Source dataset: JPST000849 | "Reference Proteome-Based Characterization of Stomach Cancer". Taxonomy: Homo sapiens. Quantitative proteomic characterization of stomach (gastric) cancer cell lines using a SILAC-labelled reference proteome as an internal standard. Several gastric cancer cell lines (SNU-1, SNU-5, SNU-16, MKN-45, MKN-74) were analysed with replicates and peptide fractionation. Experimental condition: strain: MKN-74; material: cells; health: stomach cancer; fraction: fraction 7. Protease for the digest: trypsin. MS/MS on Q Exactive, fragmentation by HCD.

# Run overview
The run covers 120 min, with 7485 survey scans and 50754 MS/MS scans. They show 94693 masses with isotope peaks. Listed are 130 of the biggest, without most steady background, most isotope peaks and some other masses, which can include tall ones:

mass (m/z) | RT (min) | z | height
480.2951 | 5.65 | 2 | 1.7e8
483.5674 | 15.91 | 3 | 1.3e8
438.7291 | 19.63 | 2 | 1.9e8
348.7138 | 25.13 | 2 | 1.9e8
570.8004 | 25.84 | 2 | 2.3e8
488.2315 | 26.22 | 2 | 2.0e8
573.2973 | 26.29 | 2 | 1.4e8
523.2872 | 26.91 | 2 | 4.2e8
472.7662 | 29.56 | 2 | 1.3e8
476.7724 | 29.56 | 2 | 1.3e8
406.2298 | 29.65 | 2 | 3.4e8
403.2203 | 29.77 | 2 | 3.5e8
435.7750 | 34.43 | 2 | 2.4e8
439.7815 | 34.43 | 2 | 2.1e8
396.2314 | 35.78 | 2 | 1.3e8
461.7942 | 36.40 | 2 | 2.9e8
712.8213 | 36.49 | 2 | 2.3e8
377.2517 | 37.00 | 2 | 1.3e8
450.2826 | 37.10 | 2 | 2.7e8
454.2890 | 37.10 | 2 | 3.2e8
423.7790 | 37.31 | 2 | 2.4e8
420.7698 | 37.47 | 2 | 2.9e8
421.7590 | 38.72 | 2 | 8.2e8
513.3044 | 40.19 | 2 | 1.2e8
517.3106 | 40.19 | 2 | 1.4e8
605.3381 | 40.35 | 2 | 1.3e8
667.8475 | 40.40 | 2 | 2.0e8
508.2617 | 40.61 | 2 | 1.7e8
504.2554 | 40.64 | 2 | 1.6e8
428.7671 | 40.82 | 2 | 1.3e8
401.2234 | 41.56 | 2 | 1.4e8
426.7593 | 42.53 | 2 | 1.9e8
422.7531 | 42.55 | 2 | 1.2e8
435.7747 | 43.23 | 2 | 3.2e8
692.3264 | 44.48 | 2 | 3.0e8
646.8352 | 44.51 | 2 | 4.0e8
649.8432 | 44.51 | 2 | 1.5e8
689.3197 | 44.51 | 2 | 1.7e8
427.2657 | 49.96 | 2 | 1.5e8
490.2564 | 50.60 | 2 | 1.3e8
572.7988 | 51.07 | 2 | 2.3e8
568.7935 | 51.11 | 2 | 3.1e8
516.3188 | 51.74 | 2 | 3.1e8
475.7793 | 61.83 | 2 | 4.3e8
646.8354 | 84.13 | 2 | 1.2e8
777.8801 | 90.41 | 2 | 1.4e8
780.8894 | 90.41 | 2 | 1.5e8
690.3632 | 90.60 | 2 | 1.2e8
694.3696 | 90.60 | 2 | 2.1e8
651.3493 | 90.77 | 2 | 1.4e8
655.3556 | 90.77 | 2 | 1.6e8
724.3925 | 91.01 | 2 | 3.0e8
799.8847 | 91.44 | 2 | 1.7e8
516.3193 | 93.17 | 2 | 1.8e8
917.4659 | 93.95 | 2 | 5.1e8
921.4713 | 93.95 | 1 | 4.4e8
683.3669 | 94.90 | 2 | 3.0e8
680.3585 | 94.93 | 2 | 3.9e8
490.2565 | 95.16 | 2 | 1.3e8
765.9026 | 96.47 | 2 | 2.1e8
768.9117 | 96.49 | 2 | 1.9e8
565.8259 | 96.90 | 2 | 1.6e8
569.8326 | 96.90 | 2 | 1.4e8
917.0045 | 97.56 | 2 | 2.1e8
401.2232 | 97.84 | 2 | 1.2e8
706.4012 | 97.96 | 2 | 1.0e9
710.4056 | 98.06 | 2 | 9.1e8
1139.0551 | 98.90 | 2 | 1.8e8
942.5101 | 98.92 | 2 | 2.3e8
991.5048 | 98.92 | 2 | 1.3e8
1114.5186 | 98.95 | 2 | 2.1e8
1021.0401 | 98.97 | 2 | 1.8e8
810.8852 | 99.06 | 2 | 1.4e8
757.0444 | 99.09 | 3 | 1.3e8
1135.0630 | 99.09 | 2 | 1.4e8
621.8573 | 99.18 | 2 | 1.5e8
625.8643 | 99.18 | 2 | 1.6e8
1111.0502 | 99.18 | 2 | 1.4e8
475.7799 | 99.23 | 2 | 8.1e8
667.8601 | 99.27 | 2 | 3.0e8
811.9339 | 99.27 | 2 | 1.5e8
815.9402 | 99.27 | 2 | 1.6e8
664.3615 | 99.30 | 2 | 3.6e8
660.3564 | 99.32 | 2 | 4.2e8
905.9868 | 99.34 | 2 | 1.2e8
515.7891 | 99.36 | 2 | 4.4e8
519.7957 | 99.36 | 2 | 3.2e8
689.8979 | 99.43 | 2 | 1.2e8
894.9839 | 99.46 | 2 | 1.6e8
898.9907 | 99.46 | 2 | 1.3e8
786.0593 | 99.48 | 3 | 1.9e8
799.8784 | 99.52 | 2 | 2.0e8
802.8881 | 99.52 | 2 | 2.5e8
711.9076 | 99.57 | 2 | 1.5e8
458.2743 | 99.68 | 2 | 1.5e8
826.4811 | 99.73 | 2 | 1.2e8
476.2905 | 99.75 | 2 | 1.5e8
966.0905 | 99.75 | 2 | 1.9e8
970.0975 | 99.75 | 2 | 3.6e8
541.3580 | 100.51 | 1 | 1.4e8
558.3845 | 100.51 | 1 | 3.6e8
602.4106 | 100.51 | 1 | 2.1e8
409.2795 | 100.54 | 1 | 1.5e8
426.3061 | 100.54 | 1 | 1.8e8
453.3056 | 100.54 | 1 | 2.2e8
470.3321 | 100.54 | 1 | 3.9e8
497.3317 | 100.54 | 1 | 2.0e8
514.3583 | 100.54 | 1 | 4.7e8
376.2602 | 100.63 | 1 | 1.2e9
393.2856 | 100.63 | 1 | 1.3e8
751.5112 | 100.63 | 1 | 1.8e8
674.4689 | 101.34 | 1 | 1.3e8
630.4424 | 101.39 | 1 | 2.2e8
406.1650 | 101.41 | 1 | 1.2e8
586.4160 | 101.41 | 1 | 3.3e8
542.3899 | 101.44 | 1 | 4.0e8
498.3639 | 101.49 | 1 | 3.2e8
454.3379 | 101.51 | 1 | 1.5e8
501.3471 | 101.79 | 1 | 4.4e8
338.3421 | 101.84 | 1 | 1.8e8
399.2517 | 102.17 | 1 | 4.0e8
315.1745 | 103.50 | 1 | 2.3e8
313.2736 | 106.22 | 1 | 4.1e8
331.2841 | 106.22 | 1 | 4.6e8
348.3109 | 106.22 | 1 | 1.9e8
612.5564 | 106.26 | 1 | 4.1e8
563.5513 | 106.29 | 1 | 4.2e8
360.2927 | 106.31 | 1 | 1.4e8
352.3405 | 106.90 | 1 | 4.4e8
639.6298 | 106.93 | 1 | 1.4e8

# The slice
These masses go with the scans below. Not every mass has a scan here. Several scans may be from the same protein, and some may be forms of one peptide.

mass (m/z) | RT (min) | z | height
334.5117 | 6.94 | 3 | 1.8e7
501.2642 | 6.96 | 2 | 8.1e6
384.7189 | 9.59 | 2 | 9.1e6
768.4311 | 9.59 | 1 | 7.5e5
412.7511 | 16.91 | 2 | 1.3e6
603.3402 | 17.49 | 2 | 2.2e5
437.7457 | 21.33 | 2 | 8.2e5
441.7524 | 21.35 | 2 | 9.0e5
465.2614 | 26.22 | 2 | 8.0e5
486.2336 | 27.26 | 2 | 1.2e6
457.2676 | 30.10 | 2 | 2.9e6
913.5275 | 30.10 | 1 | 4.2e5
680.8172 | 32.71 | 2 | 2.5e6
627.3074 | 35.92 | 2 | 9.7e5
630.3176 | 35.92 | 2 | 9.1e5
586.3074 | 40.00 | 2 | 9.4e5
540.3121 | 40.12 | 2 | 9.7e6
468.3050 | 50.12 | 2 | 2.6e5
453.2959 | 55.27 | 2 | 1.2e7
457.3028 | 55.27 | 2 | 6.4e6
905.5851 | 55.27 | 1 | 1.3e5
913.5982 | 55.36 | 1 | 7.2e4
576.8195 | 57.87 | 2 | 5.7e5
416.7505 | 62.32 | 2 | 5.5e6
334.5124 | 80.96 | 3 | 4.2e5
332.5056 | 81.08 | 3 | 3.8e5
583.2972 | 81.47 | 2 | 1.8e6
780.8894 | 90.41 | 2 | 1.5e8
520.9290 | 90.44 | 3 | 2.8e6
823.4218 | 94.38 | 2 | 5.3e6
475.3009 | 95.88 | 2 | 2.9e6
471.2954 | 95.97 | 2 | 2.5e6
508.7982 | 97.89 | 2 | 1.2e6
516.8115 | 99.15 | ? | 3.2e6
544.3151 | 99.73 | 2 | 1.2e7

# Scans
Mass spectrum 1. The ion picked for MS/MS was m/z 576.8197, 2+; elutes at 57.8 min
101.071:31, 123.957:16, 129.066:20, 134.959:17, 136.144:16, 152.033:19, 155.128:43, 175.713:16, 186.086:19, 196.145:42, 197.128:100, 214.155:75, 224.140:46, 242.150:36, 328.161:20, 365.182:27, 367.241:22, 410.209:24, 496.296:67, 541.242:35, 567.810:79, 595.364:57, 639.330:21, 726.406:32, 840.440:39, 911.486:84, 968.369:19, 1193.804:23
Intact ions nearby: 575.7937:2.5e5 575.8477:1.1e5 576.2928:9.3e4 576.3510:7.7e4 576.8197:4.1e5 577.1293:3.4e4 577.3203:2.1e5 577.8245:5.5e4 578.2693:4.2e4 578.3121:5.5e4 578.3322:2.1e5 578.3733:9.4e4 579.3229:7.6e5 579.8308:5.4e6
Fragment annotation: y1 +K(+8.01) (155.128) | y4 +NNL (496.296) | y5 +V (595.364) | y6 +M (726.406) | y8 +AN (911.486) | b2 +QL (242.150) | b2-H2O (224.140) | b5-NH3 (541.242) | b6-H2O (639.330) | a1 (101.071) | a2 (214.155) | p-H2O++ (567.810) | int(AN) (186.086) | int(VNN) (328.161)
Candidates, best first:
#1 QLANMVNNLK(+8.01): very high, 99%

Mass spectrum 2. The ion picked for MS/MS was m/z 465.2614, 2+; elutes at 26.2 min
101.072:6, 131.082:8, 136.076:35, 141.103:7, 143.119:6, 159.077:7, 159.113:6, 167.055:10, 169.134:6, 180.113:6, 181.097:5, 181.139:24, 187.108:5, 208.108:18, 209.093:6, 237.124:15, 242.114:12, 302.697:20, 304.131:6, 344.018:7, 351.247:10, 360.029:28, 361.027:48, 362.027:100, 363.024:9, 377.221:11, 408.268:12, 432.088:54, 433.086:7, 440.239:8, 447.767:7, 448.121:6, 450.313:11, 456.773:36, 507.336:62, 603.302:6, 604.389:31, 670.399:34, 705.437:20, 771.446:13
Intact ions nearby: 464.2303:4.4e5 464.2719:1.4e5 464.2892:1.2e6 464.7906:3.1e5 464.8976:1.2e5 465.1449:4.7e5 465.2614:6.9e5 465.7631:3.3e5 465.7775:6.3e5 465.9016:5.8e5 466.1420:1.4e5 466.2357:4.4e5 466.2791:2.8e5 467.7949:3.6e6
Fragment annotation: y1 +R(+6.02) (181.139) | y3 +AV (351.247) | y4 +V (450.313) | y5 +G (507.336) | y6 +Y (670.399) | y7 +T (771.446) | b2 +AS (159.077) | y7-H2O++ (377.221) | b3-H2O (242.114) | a2 (131.082) | immonium Y (136.076)
Candidates, best first:
#1 ASTYGVAVR(+6.02): very high, 99%

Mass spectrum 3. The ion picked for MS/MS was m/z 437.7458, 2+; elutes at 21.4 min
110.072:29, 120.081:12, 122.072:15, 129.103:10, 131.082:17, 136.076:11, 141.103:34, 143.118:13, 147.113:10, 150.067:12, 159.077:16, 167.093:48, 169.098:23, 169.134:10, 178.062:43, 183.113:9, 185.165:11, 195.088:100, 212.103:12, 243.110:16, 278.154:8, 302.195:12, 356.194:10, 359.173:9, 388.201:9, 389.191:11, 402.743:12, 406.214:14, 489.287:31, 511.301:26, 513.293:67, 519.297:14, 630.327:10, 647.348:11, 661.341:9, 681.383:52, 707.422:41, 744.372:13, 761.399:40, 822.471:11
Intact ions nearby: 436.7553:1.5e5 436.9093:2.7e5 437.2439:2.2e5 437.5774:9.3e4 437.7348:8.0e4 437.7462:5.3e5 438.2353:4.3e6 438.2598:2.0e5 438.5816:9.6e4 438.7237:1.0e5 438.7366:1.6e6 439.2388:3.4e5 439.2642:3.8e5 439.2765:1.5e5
Fragment annotation: y1 +K (147.113) | y2 +M (278.154) | y3 +Q (406.214) | y4 +I (519.297) | y6 +NQ (761.399) | b3 +INQ (356.194) | y1-H2O (129.103) | y3-H2O (388.201) | y3-NH3 (389.191) | y5-NH3 (630.327) | y6-NH3 (744.372)
Candidates, best first:
#1 INQIQMK: very high, 99%

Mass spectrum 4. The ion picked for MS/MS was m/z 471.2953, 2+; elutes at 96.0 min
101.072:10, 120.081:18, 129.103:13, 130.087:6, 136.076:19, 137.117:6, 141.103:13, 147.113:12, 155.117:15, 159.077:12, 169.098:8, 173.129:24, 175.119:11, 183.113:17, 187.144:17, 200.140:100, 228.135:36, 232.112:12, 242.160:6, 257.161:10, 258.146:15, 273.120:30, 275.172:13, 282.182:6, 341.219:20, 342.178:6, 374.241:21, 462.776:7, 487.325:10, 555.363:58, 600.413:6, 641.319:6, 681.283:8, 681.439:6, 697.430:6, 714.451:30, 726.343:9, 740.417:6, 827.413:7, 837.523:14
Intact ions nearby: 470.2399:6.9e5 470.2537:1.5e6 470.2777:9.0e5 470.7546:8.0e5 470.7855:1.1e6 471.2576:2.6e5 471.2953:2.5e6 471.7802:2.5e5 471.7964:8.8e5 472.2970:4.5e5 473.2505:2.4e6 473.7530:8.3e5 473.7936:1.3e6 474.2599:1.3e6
Fragment annotation: y1 +K (147.113) | y2 +Q (275.172) | y3 +V (374.241) | y4 +I (487.325) | y5 +L (600.413) | y6 +N (714.451) | b2 +NI (228.135) | b3 +N (342.178) | y1-H2O (129.103) | y1-NH3 (130.087) | y2-H2O (257.161) | y2-NH3 (258.146) | y6-NH3 (697.430) | a2 (200.140) | p-NH3++ (462.776) | int(INL) (341.219) | immonium Q (101.072)
Candidates, best first:
#1 NINLIVQK: very high, 99%

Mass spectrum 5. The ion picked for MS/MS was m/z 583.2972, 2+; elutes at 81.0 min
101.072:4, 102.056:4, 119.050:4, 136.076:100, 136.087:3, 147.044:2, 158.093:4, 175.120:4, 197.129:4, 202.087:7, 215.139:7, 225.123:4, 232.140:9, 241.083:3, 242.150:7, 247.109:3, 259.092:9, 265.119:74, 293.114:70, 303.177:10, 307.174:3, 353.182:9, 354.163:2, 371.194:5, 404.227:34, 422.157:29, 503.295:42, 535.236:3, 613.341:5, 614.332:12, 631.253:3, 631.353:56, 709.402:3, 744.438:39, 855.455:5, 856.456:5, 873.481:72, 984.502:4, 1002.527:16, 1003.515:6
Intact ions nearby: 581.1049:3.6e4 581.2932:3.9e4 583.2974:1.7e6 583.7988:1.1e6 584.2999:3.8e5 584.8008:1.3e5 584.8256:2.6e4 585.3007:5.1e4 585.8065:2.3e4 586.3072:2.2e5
Fragment annotation: y1 +R (175.120) | y2 +G (232.140) | y3 +A (303.177) | y4 +T (404.227) | y5 +V (503.295) | y6 +Q (631.353) | y7 +L (744.438) | y8 +E (873.481) | y9 +E (1002.527) | b2 +YE (293.114) | b3 +E (422.157) | b4 +L (535.236) | y1-NH3 (158.093) | y6-H2O (613.341) | y6-NH3 (614.332) | y6-H2O++ (307.174) | y8-NH3 (856.456) | a2 (265.119) | int(EE-H2O) (241.083) | int(LQ) (242.150) | int(EE) (259.092) | int(ELQ-H2O) (353.182) | int(ELQ) (371.194) | immonium Q (101.072) | immonium E (102.056) | immonium Y (136.076)
Candidates, best first:
#1 YEELQVTAGR: very high, 99%

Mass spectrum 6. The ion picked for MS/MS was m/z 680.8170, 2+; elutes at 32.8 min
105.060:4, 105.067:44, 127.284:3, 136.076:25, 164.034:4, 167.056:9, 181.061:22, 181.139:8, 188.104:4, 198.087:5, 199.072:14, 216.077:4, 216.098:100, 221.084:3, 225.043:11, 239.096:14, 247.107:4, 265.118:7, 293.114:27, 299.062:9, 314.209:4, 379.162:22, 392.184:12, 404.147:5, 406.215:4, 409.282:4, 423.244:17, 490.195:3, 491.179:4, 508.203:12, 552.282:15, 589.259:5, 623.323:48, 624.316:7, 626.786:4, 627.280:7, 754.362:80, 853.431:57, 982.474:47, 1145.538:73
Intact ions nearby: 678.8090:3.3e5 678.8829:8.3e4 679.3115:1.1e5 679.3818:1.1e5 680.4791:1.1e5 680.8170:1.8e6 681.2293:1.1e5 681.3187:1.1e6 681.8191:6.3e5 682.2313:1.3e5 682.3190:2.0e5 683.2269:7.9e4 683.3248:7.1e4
Fragment annotation: y1 +R(+6.02) (181.139) | y3 +QN (423.244) | y4 +E (552.282) | y5 +A (623.323) | y6 +M (754.362) | y7 +V (853.431) | y8 +E (982.474) | y9 +Y (1145.538) | b2 +SQ (216.098) | b3 +Y (379.162) | b4 +E (508.203) | y3-NH3 (406.215) | b2-H2O (198.087) | b2-NH3 (199.072) | b4-H2O (490.195) | b4-NH3 (491.179) | b5-H2O (589.259) | a2 (188.104) | int(YE-CO) (265.118) | int(YE) (293.114) | int(YEV) (392.184) | immonium Y (136.076)
Candidates, best first:
#1 SQYEVMAEQNR(+6.02): very high, 99%

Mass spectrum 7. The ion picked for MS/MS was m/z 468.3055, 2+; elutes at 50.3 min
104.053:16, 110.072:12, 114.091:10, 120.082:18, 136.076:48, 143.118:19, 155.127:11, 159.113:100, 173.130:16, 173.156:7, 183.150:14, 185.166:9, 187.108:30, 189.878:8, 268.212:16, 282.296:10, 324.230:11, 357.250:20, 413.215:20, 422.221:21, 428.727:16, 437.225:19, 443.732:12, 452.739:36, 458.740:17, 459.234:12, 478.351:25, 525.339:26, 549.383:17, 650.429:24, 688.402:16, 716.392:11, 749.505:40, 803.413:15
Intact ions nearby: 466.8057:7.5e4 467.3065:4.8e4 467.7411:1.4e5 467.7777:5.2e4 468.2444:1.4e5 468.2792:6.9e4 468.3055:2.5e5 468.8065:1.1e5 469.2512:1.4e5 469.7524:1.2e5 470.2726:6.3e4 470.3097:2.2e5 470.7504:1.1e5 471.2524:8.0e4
Fragment annotation: y1 +K(+8.01) (155.127) | y2 +I (268.212) | y4 +PI (478.351) | y5 +A (549.383) | y6 +T (650.429) | y7 +V (749.505) | b2 +SV (187.108) | a2 (159.113) | int(PII) (324.230)
Candidates, best first:
#1 SVVTAPIIK(+8.01): very high, 99%

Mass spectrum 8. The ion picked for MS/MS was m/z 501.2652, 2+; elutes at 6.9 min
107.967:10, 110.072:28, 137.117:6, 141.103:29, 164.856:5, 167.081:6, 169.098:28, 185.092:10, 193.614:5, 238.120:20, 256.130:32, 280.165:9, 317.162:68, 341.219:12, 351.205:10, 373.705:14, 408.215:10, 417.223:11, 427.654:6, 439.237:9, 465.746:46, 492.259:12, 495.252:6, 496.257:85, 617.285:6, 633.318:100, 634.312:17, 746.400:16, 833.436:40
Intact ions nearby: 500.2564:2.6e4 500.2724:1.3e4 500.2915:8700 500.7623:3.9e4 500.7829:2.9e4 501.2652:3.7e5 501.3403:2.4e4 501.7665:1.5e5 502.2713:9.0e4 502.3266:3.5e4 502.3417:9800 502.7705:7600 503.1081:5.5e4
Fragment annotation: y5 (439.237) | y6 +G (496.257) | y7 +H (633.318) | y7++ (317.162) | y8 +I (746.400) | y8++ (373.705) | y9 +S (833.436) | y9++ (417.223) | y10++ +P (465.746) | b2 +AP (169.098) | b3 +S (256.130) | y9-H2O++ (408.215) | b3-H2O (238.120) | b4-H2O (351.205) | a2 (141.103) | p-H2O++ (492.259) | int(PS-H2O) (167.081) | int(PS) (185.092) | immonium H (110.072)
Candidates, best first:
#1 APSIHGGSGGR(+6.02): very high, 99%

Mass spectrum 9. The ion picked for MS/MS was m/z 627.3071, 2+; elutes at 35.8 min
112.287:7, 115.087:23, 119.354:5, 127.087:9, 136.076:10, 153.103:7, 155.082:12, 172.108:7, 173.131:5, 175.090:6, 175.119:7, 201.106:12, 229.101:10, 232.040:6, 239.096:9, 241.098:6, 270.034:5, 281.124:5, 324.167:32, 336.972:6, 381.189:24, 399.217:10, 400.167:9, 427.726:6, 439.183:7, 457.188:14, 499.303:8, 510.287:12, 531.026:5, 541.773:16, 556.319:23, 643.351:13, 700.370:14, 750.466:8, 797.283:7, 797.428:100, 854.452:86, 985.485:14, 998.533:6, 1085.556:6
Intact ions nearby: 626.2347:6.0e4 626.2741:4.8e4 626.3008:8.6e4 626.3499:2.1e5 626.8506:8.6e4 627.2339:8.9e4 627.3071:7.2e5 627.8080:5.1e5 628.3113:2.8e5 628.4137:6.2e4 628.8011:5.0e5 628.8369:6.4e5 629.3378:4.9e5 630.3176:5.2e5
Fragment annotation: y1 +R (175.119) | y4 +PNL (499.303) | y5 +G (556.319) | y6 +S (643.351) | y7 +G (700.370) | y8 +P (797.428) | y8++ (399.217) | y9 +G (854.452) | y9++ (427.726) | y10 +M (985.485) | y11++ +P (541.773) | b5 (400.167) | b6 +G (457.188) | b6-H2O (439.183) | int(GP-CO) (127.087) | int(GP) (155.082) | int(PM-CO) (201.106) | int(PM) (229.101)
Candidates, best first:
#1 GGGPMGPGSGPNLR: very high, 99%

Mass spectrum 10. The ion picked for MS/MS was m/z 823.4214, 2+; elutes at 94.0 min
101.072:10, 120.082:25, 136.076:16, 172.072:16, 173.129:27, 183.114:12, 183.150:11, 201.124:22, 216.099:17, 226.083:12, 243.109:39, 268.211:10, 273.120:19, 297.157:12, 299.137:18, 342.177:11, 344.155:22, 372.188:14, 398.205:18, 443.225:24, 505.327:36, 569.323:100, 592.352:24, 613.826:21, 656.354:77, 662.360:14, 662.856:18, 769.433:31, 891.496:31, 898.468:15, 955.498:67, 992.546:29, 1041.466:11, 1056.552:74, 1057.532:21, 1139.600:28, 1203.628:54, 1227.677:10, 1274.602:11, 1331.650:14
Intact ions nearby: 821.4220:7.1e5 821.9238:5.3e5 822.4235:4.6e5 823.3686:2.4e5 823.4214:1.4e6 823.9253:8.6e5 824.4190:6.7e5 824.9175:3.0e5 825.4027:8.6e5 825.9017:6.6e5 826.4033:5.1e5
Fragment annotation: y2 +IK(+8.01) (268.211) | y5 +PGM(+15.99) (569.323) | y6 +S (656.354) | y7 +I (769.433) | y8 +E (898.468) | y9 +G (955.498) | y10 +T (1056.552) | y11 +F (1203.628) | y13 +GA (1331.650) | b2 +VT (201.124) | b4 +NG (372.188) | b5 +A (443.225) | y6-CH4SO (592.352) | y10-CH4SO (992.546) | b2-H2O (183.114) | b3-H2O (297.157) | a2 (173.129) | int(NG) (172.072) | int(TN) (216.099) | int(NGA) (243.109) | int(TNG) (273.120) | int(TNGA) (344.155) | immonium F (120.082)
Candidates, best first:
#1 VTNGAFTGEISPGM(+15.99)IK(+8.01): very high, 98%

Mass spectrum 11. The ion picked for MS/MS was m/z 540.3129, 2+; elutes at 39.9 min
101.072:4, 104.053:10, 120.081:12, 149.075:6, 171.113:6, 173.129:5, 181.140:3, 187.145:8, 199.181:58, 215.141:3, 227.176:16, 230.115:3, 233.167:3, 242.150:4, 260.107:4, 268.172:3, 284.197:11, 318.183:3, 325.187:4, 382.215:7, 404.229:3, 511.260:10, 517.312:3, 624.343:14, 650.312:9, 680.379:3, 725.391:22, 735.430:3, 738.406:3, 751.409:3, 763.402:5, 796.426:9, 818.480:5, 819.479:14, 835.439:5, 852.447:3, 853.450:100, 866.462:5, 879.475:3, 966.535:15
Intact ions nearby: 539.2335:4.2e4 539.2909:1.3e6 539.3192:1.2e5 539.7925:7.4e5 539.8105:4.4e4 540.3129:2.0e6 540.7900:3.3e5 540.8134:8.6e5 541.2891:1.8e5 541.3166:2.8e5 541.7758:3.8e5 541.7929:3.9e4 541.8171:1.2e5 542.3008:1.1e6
Fragment annotation: y1 +R(+6.02) (181.140) | y2 +S (268.172) | y3 +N (382.215) | y4 +E (511.260) | y5 +I (624.343) | y6 +T (725.391) | y7 +A (796.426) | y8 +G (853.450) | y9 +L (966.535) | b2 +IL (227.176) | b3 +G (284.197) | y8-H2O (835.439) | a2 (199.181) | int(LG) (171.113) | int(TI-CO) (187.145) | int(TI) (215.141) | int(GAT) (230.115) | int(LGA) (242.150)
Candidates, best first:
#1 ILGATIENSR(+6.02): very high, 99%

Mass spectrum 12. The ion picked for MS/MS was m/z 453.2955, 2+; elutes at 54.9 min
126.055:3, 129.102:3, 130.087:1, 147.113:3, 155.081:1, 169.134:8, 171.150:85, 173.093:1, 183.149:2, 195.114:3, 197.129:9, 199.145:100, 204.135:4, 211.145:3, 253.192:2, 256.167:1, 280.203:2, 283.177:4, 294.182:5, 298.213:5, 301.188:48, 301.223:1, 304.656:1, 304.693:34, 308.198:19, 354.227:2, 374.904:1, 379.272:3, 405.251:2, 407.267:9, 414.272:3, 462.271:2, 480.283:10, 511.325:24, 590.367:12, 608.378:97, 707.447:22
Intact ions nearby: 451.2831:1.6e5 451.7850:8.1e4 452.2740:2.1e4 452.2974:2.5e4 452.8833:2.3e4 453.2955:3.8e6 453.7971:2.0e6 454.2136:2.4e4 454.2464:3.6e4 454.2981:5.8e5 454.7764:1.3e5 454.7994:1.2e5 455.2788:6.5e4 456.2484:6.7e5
Fragment annotation: y1 +K (147.113) | y2 +G (204.135) | y3 +P (301.188) | y4 +L (414.272) | y5 +P (511.325) | y5++ (256.167) | y6 +P (608.378) | y6++ (304.693) | y7 +V (707.447) | y7++ (354.227) | b2 +VV (199.145) | b3 +V (298.213) | y1-H2O (129.102) | y1-NH3 (130.087) | y3-H2O (283.177) | b3-H2O (280.203) | a2 (171.150) | int(PG) (155.081) | int(VP-CO) (169.134) | int(PL-CO) (183.149) | int(PP) (195.114) | int(VP) (197.129) | int(PL) (211.145) | int(VPP) (294.182) | int(PPL) (308.198) | int(PPLP) (405.251) | int(VPPL) (407.267) | int(PPLPG) (462.271)
Candidates, best first:
#1 VVVPPLPGK: very high, 99%

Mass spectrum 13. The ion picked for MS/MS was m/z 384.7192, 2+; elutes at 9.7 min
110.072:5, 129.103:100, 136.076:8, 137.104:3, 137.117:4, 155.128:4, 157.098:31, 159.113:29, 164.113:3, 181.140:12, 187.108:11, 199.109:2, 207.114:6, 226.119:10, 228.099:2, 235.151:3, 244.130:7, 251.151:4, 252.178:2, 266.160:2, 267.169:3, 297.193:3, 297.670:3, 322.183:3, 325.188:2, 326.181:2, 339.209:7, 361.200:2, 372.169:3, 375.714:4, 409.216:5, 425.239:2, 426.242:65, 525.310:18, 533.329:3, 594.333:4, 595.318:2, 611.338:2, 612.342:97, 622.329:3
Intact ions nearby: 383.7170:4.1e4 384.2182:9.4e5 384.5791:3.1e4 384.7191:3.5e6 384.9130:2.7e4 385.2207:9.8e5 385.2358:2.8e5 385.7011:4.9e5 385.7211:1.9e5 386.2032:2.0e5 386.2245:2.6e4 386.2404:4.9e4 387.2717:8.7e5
Fragment annotation: y1 +R(+6.02) (181.140) | y2 +A (252.178) | y3 +S (339.209) | y4 +S (426.242) | y5 +V (525.310) | y6 +S (612.342) | b2 +GV (157.098) | b3 +S (244.130) | y1-NH3 (164.113) | y2-NH3 (235.151) | y3-NH3 (322.183) | y4-NH3 (409.216) | y6-H2O (594.333) | y6-NH3 (595.318) | y6-H2O++ (297.670) | b3-H2O (226.119) | b4-H2O (325.188) | a2 (129.103) | p-H2O++ (375.714) | int(VS-CO) (159.113) | int(VS) (187.108)
Candidates, best first:
#1 GVSVSSAR(+6.02): very high, 99%

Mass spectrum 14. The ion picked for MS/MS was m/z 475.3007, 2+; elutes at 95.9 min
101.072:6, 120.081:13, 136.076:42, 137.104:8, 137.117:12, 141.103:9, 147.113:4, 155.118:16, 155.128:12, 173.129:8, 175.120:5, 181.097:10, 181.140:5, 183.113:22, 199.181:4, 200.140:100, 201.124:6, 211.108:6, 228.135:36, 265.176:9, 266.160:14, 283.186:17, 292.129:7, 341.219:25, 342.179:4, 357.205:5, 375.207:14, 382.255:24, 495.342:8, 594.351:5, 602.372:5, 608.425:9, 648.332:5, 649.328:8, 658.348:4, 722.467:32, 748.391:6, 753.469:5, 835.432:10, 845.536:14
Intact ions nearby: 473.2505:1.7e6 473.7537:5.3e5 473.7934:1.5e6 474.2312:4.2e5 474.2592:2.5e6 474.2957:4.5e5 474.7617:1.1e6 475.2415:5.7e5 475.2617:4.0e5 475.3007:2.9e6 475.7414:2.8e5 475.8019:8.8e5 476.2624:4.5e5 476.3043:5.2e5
Against scan 4, the neutral mass is about 8.01 Da heavier. The peaks in common include scan 4's b2 and b3. Moved by the same mass: that scan's y1 to 155.128, y2 to 283.186, y3 to 382.255, y4 to 495.342, y5 to 608.425.
Fragment annotation: y1 +K(+8.01) (155.128) | y2 +Q (283.186) | y3 +V (382.255) | y4 +I (495.342) | y5 +L (608.425) | y6 +N (722.467) | b2 +NI (228.135) | b3 +N (342.179) | y1-H2O (137.117) | y2-H2O (265.176) | y2-NH3 (266.160) | b2-NH3 (211.108) | a2 (200.140) | int(INL) (341.219) | immonium Q (101.072)
Candidates, best first:
#1 NINLIVQK(+8.01): very high, 99%

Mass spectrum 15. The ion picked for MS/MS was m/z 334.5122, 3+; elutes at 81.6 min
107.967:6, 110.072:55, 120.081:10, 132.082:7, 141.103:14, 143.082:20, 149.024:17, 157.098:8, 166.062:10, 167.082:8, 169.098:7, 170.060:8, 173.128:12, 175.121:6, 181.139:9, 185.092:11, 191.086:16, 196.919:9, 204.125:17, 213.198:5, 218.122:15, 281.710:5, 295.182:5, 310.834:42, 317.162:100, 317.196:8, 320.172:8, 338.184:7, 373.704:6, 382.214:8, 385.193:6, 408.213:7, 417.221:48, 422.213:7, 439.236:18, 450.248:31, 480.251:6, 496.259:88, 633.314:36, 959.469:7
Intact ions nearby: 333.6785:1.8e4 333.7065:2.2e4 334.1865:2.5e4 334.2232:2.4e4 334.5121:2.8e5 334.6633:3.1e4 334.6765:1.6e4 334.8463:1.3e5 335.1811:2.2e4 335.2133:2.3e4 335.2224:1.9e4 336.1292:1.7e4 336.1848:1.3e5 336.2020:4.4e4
The same neutral mass as scan 8, in a different charge state, but 75 min later. The peaks in common include that scan's b2, y5, y6, y7, y7++, y8++ and y9++.
Fragment annotation: y1 +R(+6.02) (181.139) | y3 +GG (295.182) | y4 +S (382.214) | y5 +G (439.236) | y6 +G (496.259) | y7 +H (633.314) | y7++ (317.162) | y8++ +I (373.704) | y9++ +S (417.221) | y10+++ +P (310.834) | b2 +AP (169.098) | y5-NH3 (422.213) | y9-H2O++ (408.213) | a2 (141.103) | int(PS-CO) (157.098) | int(PS-H2O) (167.082) | int(PS) (185.092) | int(SIH-H2O) (320.172) | int(SIH) (338.184) | immonium H (110.072)
Candidates, best first:
#1 APSIHGGSGGR(+6.02): very high, 99%

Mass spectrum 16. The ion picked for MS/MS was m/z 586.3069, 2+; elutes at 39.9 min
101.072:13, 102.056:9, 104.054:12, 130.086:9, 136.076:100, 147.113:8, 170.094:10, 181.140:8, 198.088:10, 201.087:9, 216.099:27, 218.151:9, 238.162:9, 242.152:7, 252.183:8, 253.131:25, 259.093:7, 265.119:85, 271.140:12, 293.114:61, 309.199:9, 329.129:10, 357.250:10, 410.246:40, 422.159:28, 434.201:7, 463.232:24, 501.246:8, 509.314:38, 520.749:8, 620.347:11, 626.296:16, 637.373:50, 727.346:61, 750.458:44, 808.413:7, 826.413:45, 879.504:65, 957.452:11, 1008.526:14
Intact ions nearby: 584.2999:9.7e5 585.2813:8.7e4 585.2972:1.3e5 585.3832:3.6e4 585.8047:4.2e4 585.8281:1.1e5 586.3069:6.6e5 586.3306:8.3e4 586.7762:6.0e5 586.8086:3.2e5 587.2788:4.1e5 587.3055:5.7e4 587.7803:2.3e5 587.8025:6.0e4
Relative to scan 5, this peptide measures about 6.02 Da heavier. Shared peaks include scan 5's b2 and b3. Shifted by that mass: that scan's y1 to 181.140, y2 to 238.162, y3 to 309.199, y4 to 410.246, y5 to 509.314.
Fragment annotation: y1 +R(+6.02) (181.140) | y2 +G (238.162) | y3 +A (309.199) | y4 +T (410.246) | y5 +V (509.314) | y6 +Q (637.373) | y7 +L (750.458) | y8 +E (879.504) | y9 +E (1008.526) | b2 +YE (293.114) | b3 +E (422.159) | y6-NH3 (620.347) | a2 (265.119) | int(LQ) (242.152) | int(EE) (259.093) | immonium Q (101.072) | immonium E (102.056) | immonium Y (136.076)
Candidates, best first:
#1 YEELQVTAGR(+6.02): very high, 99%

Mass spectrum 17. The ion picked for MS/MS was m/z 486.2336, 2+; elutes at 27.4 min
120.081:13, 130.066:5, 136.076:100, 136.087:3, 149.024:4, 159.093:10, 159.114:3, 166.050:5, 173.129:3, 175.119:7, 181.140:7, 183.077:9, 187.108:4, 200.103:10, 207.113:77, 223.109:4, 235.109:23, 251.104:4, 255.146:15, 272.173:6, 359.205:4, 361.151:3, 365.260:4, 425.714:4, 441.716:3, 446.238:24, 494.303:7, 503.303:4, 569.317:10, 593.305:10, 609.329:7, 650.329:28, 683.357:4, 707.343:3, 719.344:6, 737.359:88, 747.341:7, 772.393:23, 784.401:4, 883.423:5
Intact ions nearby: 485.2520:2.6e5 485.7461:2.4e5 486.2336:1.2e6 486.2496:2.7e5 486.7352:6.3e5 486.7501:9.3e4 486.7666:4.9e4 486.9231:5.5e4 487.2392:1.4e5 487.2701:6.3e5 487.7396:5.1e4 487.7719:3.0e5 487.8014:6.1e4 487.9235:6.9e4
Fragment annotation: y1 +R (175.119) | y2 +P (272.173) | y3 +S (359.205) | y4 +S (446.238) | y5 +F (593.305) | y6 +G (650.329) | y7 +S (737.359) | b2 +AY (235.109) | y2-NH3 (255.146) | y7-H2O (719.344) | y8-H2O++ (441.716) | b4-H2O (361.151) | a2 (207.113) | int(YS-CO) (223.109) | int(YS) (251.104) | immonium F (120.081) | immonium Y (136.076)
Candidates, best first:
#1 AYSGFSSPR: very high, 99%

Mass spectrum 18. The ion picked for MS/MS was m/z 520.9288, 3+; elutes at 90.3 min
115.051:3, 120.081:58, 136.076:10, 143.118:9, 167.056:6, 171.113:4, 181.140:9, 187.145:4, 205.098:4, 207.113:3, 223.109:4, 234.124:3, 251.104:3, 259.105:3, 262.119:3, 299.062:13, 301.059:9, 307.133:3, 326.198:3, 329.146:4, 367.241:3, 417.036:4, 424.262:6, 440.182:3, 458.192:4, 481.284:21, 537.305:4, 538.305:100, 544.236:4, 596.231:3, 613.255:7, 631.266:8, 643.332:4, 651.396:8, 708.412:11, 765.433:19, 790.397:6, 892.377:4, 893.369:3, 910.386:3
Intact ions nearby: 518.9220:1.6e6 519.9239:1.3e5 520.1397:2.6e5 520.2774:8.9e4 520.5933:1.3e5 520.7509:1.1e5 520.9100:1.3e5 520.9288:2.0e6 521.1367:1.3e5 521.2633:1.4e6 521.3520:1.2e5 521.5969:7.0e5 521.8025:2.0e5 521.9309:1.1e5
Fragment annotation: y1 +R(+6.02) (181.140) | y3 +SV (367.241) | y4 +G (424.262) | y5 +G (481.284) | y6 +G (538.305) | y7 +L (651.396) | y7++ (326.198) | y8 +G (708.412) | y9 +G (765.433) | b10 (910.386) | b5-NH3 (458.192) | b6-H2O (544.236) | b7-H2O (631.266) | b10-H2O (892.377) | b10-NH3 (893.369) | int(GG) (115.051) | int(GL-CO) (143.118) | int(GL) (171.113) | int(FG) (205.098) | int(GGGS) (259.105) | int(FGG) (262.119) | immonium F (120.081)
Candidates, best first:
#1 QSSATSSFGGLGGGSVR(+6.02): very high, 99%

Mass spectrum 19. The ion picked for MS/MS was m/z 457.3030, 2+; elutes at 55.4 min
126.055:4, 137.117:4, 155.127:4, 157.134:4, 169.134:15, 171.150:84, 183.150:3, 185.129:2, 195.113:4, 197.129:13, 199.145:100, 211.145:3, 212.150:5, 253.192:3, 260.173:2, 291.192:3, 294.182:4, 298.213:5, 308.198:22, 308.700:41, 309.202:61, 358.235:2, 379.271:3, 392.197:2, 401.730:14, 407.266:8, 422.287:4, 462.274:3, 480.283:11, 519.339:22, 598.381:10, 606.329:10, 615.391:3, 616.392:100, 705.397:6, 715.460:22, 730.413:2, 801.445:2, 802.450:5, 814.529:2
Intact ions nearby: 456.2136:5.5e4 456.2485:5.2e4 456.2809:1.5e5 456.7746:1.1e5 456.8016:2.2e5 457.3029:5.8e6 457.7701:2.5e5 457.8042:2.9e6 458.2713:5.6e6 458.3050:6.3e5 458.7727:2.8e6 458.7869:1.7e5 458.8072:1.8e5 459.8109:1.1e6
Against scan 12, the neutral mass is about 8.01 Da heavier. Recurring here: that scan's b2 and b3. Shifted by that mass: scan 12's y1 to 155.127, y2 to 212.150, y3 to 309.202, y4 to 422.287, y5 to 519.339.
Fragment annotation: y1 +K(+8.01) (155.127) | y2 +G (212.150) | y3 +P (309.202) | y4 +L (422.287) | y5 +P (519.339) | y5++ (260.173) | y6 +P (616.392) | y6++ (308.700) | y7 +V (715.460) | y7++ (358.235) | y8 +V (814.529) | b2 +VV (199.145) | b3 +V (298.213) | y1-H2O (137.117) | y3-H2O (291.192) | a2 (171.150) | int(VP-CO) (169.134) | int(PL-CO) (183.150) | int(PP) (195.113) | int(VP) (197.129) | int(PL) (211.145) | int(VPP) (294.182) | int(PPL) (308.198) | int(VPPL) (407.266) | int(PPLPG) (462.274)
Candidates, best first:
#1 VVVPPLPGK(+8.01): very high, 99%

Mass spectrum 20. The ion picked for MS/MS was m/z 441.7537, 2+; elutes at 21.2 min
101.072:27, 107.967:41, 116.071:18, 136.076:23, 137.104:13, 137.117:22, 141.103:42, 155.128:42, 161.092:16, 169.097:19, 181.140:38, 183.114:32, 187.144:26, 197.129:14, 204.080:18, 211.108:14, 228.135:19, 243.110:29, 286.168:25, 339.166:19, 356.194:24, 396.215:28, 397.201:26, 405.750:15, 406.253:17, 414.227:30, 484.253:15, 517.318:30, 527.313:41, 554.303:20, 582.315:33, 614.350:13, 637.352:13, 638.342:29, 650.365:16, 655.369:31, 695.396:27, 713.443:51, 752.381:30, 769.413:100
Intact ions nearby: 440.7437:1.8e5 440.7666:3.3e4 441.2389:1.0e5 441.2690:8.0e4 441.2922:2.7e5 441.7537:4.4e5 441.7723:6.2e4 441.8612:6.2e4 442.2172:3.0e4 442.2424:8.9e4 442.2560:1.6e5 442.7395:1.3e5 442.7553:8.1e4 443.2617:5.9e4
Relative to scan 3, this peptide measures about 8.02 Da heavier. Shared peaks include that scan's b3. Shifted by that mass: scan 3's y1 to 155.128, y2 to 286.168, y3 to 414.227, y4 to 527.313, y6 to 769.413.
Fragment annotation: y1 +K(+8.01) (155.128) | y2 +M (286.168) | y3 +Q (414.227) | y4 +I (527.313) | y5 +Q (655.369) | y6 +N (769.413) | b2 +IN (228.135) | b3 +Q (356.194) | y1-H2O (137.117) | y3-H2O (396.215) | y3-NH3 (397.201) | y5-NH3 (638.342) | y6-NH3 (752.381) | b2-NH3 (211.108) | b3-NH3 (339.166) | int(NQIQ) (484.253) | immonium Q (101.072)
Candidates, best first:
#1 INQIQMK(+8.01): very high, 99%

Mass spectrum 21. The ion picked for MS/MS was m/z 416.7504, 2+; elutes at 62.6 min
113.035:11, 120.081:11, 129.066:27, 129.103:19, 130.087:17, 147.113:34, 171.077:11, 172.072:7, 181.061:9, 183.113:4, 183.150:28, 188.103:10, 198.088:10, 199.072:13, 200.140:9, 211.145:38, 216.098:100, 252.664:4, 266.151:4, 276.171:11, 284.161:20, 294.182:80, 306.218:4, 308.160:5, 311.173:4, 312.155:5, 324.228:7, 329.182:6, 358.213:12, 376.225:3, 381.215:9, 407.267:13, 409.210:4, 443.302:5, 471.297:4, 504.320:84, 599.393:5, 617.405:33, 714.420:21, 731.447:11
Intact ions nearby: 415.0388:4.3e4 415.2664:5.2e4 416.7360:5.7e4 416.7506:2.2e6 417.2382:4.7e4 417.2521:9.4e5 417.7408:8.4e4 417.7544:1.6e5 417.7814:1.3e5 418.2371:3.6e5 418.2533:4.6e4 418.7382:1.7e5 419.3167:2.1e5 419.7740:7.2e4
Fragment annotation: y1 +K (147.113) | y2 +F (294.182) | y3 +I (407.267) | y4 +P (504.320) | y4++ (252.664) | y5 +L (617.405) | y6 +N (731.447) | b2 +TN (216.098) | b3 +L (329.182) | y1-H2O (129.103) | y1-NH3 (130.087) | y2-H2O (276.171) | y6-NH3 (714.420) | b2-H2O (198.088) | b2-NH3 (199.072) | b3-H2O (311.173) | b3-NH3 (312.155) | b4-NH3 (409.210) | a2 (188.103) | int(LP-CO) (183.150) | int(LP) (211.145) | int(LPI) (324.228) | int(PIF) (358.213) | int(LPIF) (471.297) | immonium F (120.081)
Candidates, best first:
#1 TNLPIFK: very high, 99%

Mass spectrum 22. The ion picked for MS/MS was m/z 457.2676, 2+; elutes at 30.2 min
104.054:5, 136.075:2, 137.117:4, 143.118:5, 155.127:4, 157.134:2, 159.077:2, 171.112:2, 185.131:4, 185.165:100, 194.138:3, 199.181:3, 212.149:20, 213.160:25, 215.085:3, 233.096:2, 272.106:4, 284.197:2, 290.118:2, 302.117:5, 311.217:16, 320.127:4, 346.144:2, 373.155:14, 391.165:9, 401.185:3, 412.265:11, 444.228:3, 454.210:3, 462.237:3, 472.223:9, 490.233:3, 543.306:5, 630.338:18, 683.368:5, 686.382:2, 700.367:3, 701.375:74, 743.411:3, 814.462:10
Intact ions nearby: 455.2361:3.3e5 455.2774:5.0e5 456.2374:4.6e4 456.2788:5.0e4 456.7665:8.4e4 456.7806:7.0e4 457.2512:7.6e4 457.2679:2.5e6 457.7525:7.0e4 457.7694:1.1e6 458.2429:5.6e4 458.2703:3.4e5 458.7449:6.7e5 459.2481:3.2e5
Fragment annotation: y1 +K(+8.01) (155.127) | y2 +G (212.149) | y3 +V (311.217) | y4 +T (412.265) | y5 +M (543.306) | y6 +S (630.338) | y7 +A (701.375) | y8 +I (814.462) | b2 +VI (213.160) | b3 +A (284.197) | y1-H2O (137.117) | y2-H2O (194.138) | y7-H2O (683.368) | a2 (185.165) | int(IA-CO) (157.134) | int(AS) (159.077) | int(IA) (185.131) | int(MT-H2O) (215.085) | int(MT) (233.096) | int(ASM-H2O) (272.106) | int(ASM) (290.118) | int(SMT-H2O) (302.117) | int(SMT) (320.127) | int(ASMT) (391.165) | immonium M (104.054)
Candidates, best first:
#1 VIASMTVGK(+8.01): very high, 99%

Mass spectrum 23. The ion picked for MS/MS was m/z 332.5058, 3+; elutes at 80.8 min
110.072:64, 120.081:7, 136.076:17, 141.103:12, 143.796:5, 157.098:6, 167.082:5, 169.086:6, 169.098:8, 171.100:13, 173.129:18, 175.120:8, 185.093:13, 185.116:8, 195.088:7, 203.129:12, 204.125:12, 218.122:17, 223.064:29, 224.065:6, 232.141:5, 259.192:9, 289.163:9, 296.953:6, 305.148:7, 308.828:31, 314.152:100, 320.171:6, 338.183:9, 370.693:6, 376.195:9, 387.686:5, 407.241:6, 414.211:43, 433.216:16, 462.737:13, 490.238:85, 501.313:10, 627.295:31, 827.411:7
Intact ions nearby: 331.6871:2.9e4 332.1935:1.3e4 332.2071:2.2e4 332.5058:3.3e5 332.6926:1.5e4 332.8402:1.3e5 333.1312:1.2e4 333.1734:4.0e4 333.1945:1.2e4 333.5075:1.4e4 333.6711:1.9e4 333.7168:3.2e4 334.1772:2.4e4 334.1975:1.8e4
Compared with scan 15, this peptide measures about 6.02 Da lighter. The peaks in common include scan 15's b2. Shifted by that mass: that scan's y1 to 175.120, y3 to 289.163, y4 to 376.195, y5 to 433.216, y6 to 490.238.
Fragment annotation: y1 +R (175.120) | y2 +G (232.141) | y3 +G (289.163) | y4 +S (376.195) | y5 +G (433.216) | y6 +G (490.238) | y7 +H (627.295) | y7++ (314.152) | y8++ +I (370.693) | y9 +S (827.411) | y9++ (414.211) | y10++ +P (462.737) | y10+++ (308.828) | b2 +AP (169.098) | y7-H2O++ (305.148) | a2 (141.103) | int(PS-CO) (157.098) | int(PS-H2O) (167.082) | int(PS) (185.093) | int(HG) (195.088) | int(SIH-H2O) (320.171) | int(SIH) (338.183) | immonium H (110.072)
Candidates, best first:
#1 APSIHGGSGGR: very high, 99%

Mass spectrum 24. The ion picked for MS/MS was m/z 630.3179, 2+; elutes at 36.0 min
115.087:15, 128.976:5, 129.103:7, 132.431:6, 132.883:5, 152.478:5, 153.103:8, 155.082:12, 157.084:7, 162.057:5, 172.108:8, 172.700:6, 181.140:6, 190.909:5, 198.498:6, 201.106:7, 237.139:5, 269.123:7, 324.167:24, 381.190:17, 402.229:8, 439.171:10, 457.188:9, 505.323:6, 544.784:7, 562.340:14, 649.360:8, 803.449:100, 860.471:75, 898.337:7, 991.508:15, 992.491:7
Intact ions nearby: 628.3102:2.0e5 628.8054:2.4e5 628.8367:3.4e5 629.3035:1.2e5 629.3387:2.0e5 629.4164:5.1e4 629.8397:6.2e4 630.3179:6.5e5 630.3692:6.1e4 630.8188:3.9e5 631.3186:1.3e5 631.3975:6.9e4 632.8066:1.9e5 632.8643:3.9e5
Against scan 9, this peptide measures about 6.02 Da heavier. Recurring here: scan 9's b6. Moved by the same mass, divided by the ion's charge: scan 9's y1 to 181.140, y4 to 505.323, y5 to 562.340, y8 to 803.449, y8++ to 402.229.
Fragment annotation: y1 +R(+6.02) (181.140) | y4 +PNL (505.323) | y5 +G (562.340) | y8 +PGS (803.449) | y8++ (402.229) | y9 +G (860.471) | y10 +M (991.508) | y11++ +P (544.784) | b4 (269.123) | b6 +MG (457.188) | b6-H2O (439.171) | int(GP) (155.082)
Candidates, best first:
#1 GGGPMGPGSGPNLR(+6.02): very high, 99%

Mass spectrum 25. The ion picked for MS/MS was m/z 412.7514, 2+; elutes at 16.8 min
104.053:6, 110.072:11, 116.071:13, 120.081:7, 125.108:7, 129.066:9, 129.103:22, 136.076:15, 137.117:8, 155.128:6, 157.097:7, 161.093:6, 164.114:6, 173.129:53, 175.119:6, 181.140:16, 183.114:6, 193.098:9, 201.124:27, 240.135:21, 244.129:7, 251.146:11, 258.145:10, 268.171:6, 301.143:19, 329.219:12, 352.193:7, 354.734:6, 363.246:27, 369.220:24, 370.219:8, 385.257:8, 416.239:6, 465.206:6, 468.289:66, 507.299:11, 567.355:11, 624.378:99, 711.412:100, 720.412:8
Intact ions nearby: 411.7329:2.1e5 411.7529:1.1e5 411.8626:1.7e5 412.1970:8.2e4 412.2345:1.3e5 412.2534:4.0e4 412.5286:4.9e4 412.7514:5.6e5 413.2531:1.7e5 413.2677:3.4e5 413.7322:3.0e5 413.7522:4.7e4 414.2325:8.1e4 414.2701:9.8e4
Fragment annotation: y1 +R(+6.02) (181.140) | y2 +S (268.171) | y3 +T (369.220) | y4 +V (468.289) | y5 +V (567.355) | y6 +G (624.378) | y7 +S (711.412) | b2 +LS (201.124) | b3 +G (258.145) | y1-NH3 (164.114) | y2-NH3 (251.146) | y3-NH3 (352.193) | b2-H2O (183.114) | b3-H2O (240.135) | a2 (173.129) | int(GV-CO) (129.103) | int(GV) (157.097) | int(SGV) (244.129)
Candidates, best first:
#1 LSGVVTSR(+6.02): very high, 99%

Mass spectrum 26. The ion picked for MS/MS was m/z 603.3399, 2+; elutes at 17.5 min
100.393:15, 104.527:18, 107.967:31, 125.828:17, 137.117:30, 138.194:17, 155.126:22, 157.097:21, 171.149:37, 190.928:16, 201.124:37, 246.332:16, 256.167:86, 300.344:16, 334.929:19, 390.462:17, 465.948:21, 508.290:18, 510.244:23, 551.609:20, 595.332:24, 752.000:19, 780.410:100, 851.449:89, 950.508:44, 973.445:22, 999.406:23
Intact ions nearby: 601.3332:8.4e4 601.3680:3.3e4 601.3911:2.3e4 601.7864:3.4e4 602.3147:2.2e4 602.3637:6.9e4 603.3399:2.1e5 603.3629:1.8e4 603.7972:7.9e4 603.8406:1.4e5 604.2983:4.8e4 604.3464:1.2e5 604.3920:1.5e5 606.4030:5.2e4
Fragment annotation: y5 (508.290) | y6 +S (595.332) | y8 +GQ (780.410) | y9 +A (851.449) | y10 +V (950.508) | b2 +GV (157.097) | b3 +V (256.167)
Candidates, best first:
#1 GVVVAGQSQAGAR(+6.02): very high, 99%

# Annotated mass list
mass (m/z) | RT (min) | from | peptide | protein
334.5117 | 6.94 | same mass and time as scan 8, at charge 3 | APSIHGGSGGR(+6.02) | KRT19 (or a close relative)
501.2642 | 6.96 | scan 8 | APSIHGGSGGR(+6.02) | KRT19 (or a close relative)
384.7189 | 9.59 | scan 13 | GVSVSSAR(+6.02) | KRT19 (or a close relative)
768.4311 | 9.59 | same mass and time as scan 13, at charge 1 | GVSVSSAR(+6.02) | KRT19 (or a close relative)
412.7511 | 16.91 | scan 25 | LSGVVTSR(+6.02) | LAD1
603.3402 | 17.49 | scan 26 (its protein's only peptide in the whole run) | GVVVAGQSQAGAR(+6.02) | ATXN1L (rests on one peptide)
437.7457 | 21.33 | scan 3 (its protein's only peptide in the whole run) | INQIQMK | CUL4A (or a close relative) (rests on one peptide)
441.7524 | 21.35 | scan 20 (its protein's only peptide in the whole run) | INQIQMK(+8.01) | CUL4A (or a close relative) (rests on one peptide)
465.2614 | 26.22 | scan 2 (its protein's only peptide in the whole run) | ASTYGVAVR(+6.02) | CGN (rests on one peptide)
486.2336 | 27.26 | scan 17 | AYSGFSSPR | F11R
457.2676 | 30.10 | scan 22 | VIASMTVGK(+8.01) | AP1B1
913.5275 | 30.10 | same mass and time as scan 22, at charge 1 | VIASMTVGK(+8.01) | AP1B1
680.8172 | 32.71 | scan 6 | SQYEVMAEQNR(+6.02) | KRT19 (or a close relative)
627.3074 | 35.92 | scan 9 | GGGPMGPGSGPNLR | DERPC
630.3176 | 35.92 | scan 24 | GGGPMGPGSGPNLR(+6.02) | DERPC
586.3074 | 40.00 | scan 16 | YEELQVTAGR(+6.02) | KRT6A (or a close relative), a contaminant
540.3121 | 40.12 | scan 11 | ILGATIENSR(+6.02) | KRT19 (or a close relative)
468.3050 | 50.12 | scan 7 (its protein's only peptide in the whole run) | SVVTAPIIK(+8.01) | NFRKB (rests on one peptide)
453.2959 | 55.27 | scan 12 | VVVPPLPGK | SNX3
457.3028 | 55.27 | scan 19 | VVVPPLPGK(+8.01) | SNX3
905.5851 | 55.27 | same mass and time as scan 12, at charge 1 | VVVPPLPGK | SNX3
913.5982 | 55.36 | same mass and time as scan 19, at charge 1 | VVVPPLPGK(+8.01) | SNX3
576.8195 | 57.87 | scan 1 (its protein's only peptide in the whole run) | QLANMVNNLK(+8.01) | TRIM21 (rests on one peptide)
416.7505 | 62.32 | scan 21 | TNLPIFK | SNX3 (or a close relative)
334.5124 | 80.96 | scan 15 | APSIHGGSGGR(+6.02) | KRT19 (or a close relative)
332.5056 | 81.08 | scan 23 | APSIHGGSGGR | KRT19 (or a close relative)
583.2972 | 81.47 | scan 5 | YEELQVTAGR | KRT6A (or a close relative), a contaminant
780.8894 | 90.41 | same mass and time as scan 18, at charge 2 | QSSATSSFGGLGGGSVR(+6.02) | KRT19 (or a close relative)
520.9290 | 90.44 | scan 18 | QSSATSSFGGLGGGSVR(+6.02) | KRT19 (or a close relative)
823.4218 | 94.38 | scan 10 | VTNGAFTGEISPGM(+15.99)IK(+8.01) | TPI1
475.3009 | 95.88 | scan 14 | NINLIVQK(+8.01) | AP1B1 (or a close relative)
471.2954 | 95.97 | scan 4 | NINLIVQK | AP1B1 (or a close relative)
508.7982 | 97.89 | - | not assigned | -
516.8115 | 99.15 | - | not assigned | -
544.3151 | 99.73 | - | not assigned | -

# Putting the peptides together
- Scans 4, 14 and 22: 2 peptides of AP-1 complex subunit beta-1 (AP1B1, Q10567). These scans cover residues 37-45 and 305-312 of its 949 residues. 1 of the peptides could also come from a close relative.
- Scans 6, 8, 11, 13, 15, 18 and 23: 5 peptides of Keratin, type I cytoskeletal 19 (KRT19, P08727). These scans cover residues 8-24, 33-51, 141-150 and 254-264 of its 400 residues.
- Scans 12, 19 and 21: 2 peptides of Sorting nexin-3 (SNX3, O60493). These scans cover residues 55-61 and 87-95 of its 162 residues. 1 of the peptides could also come from a close relative.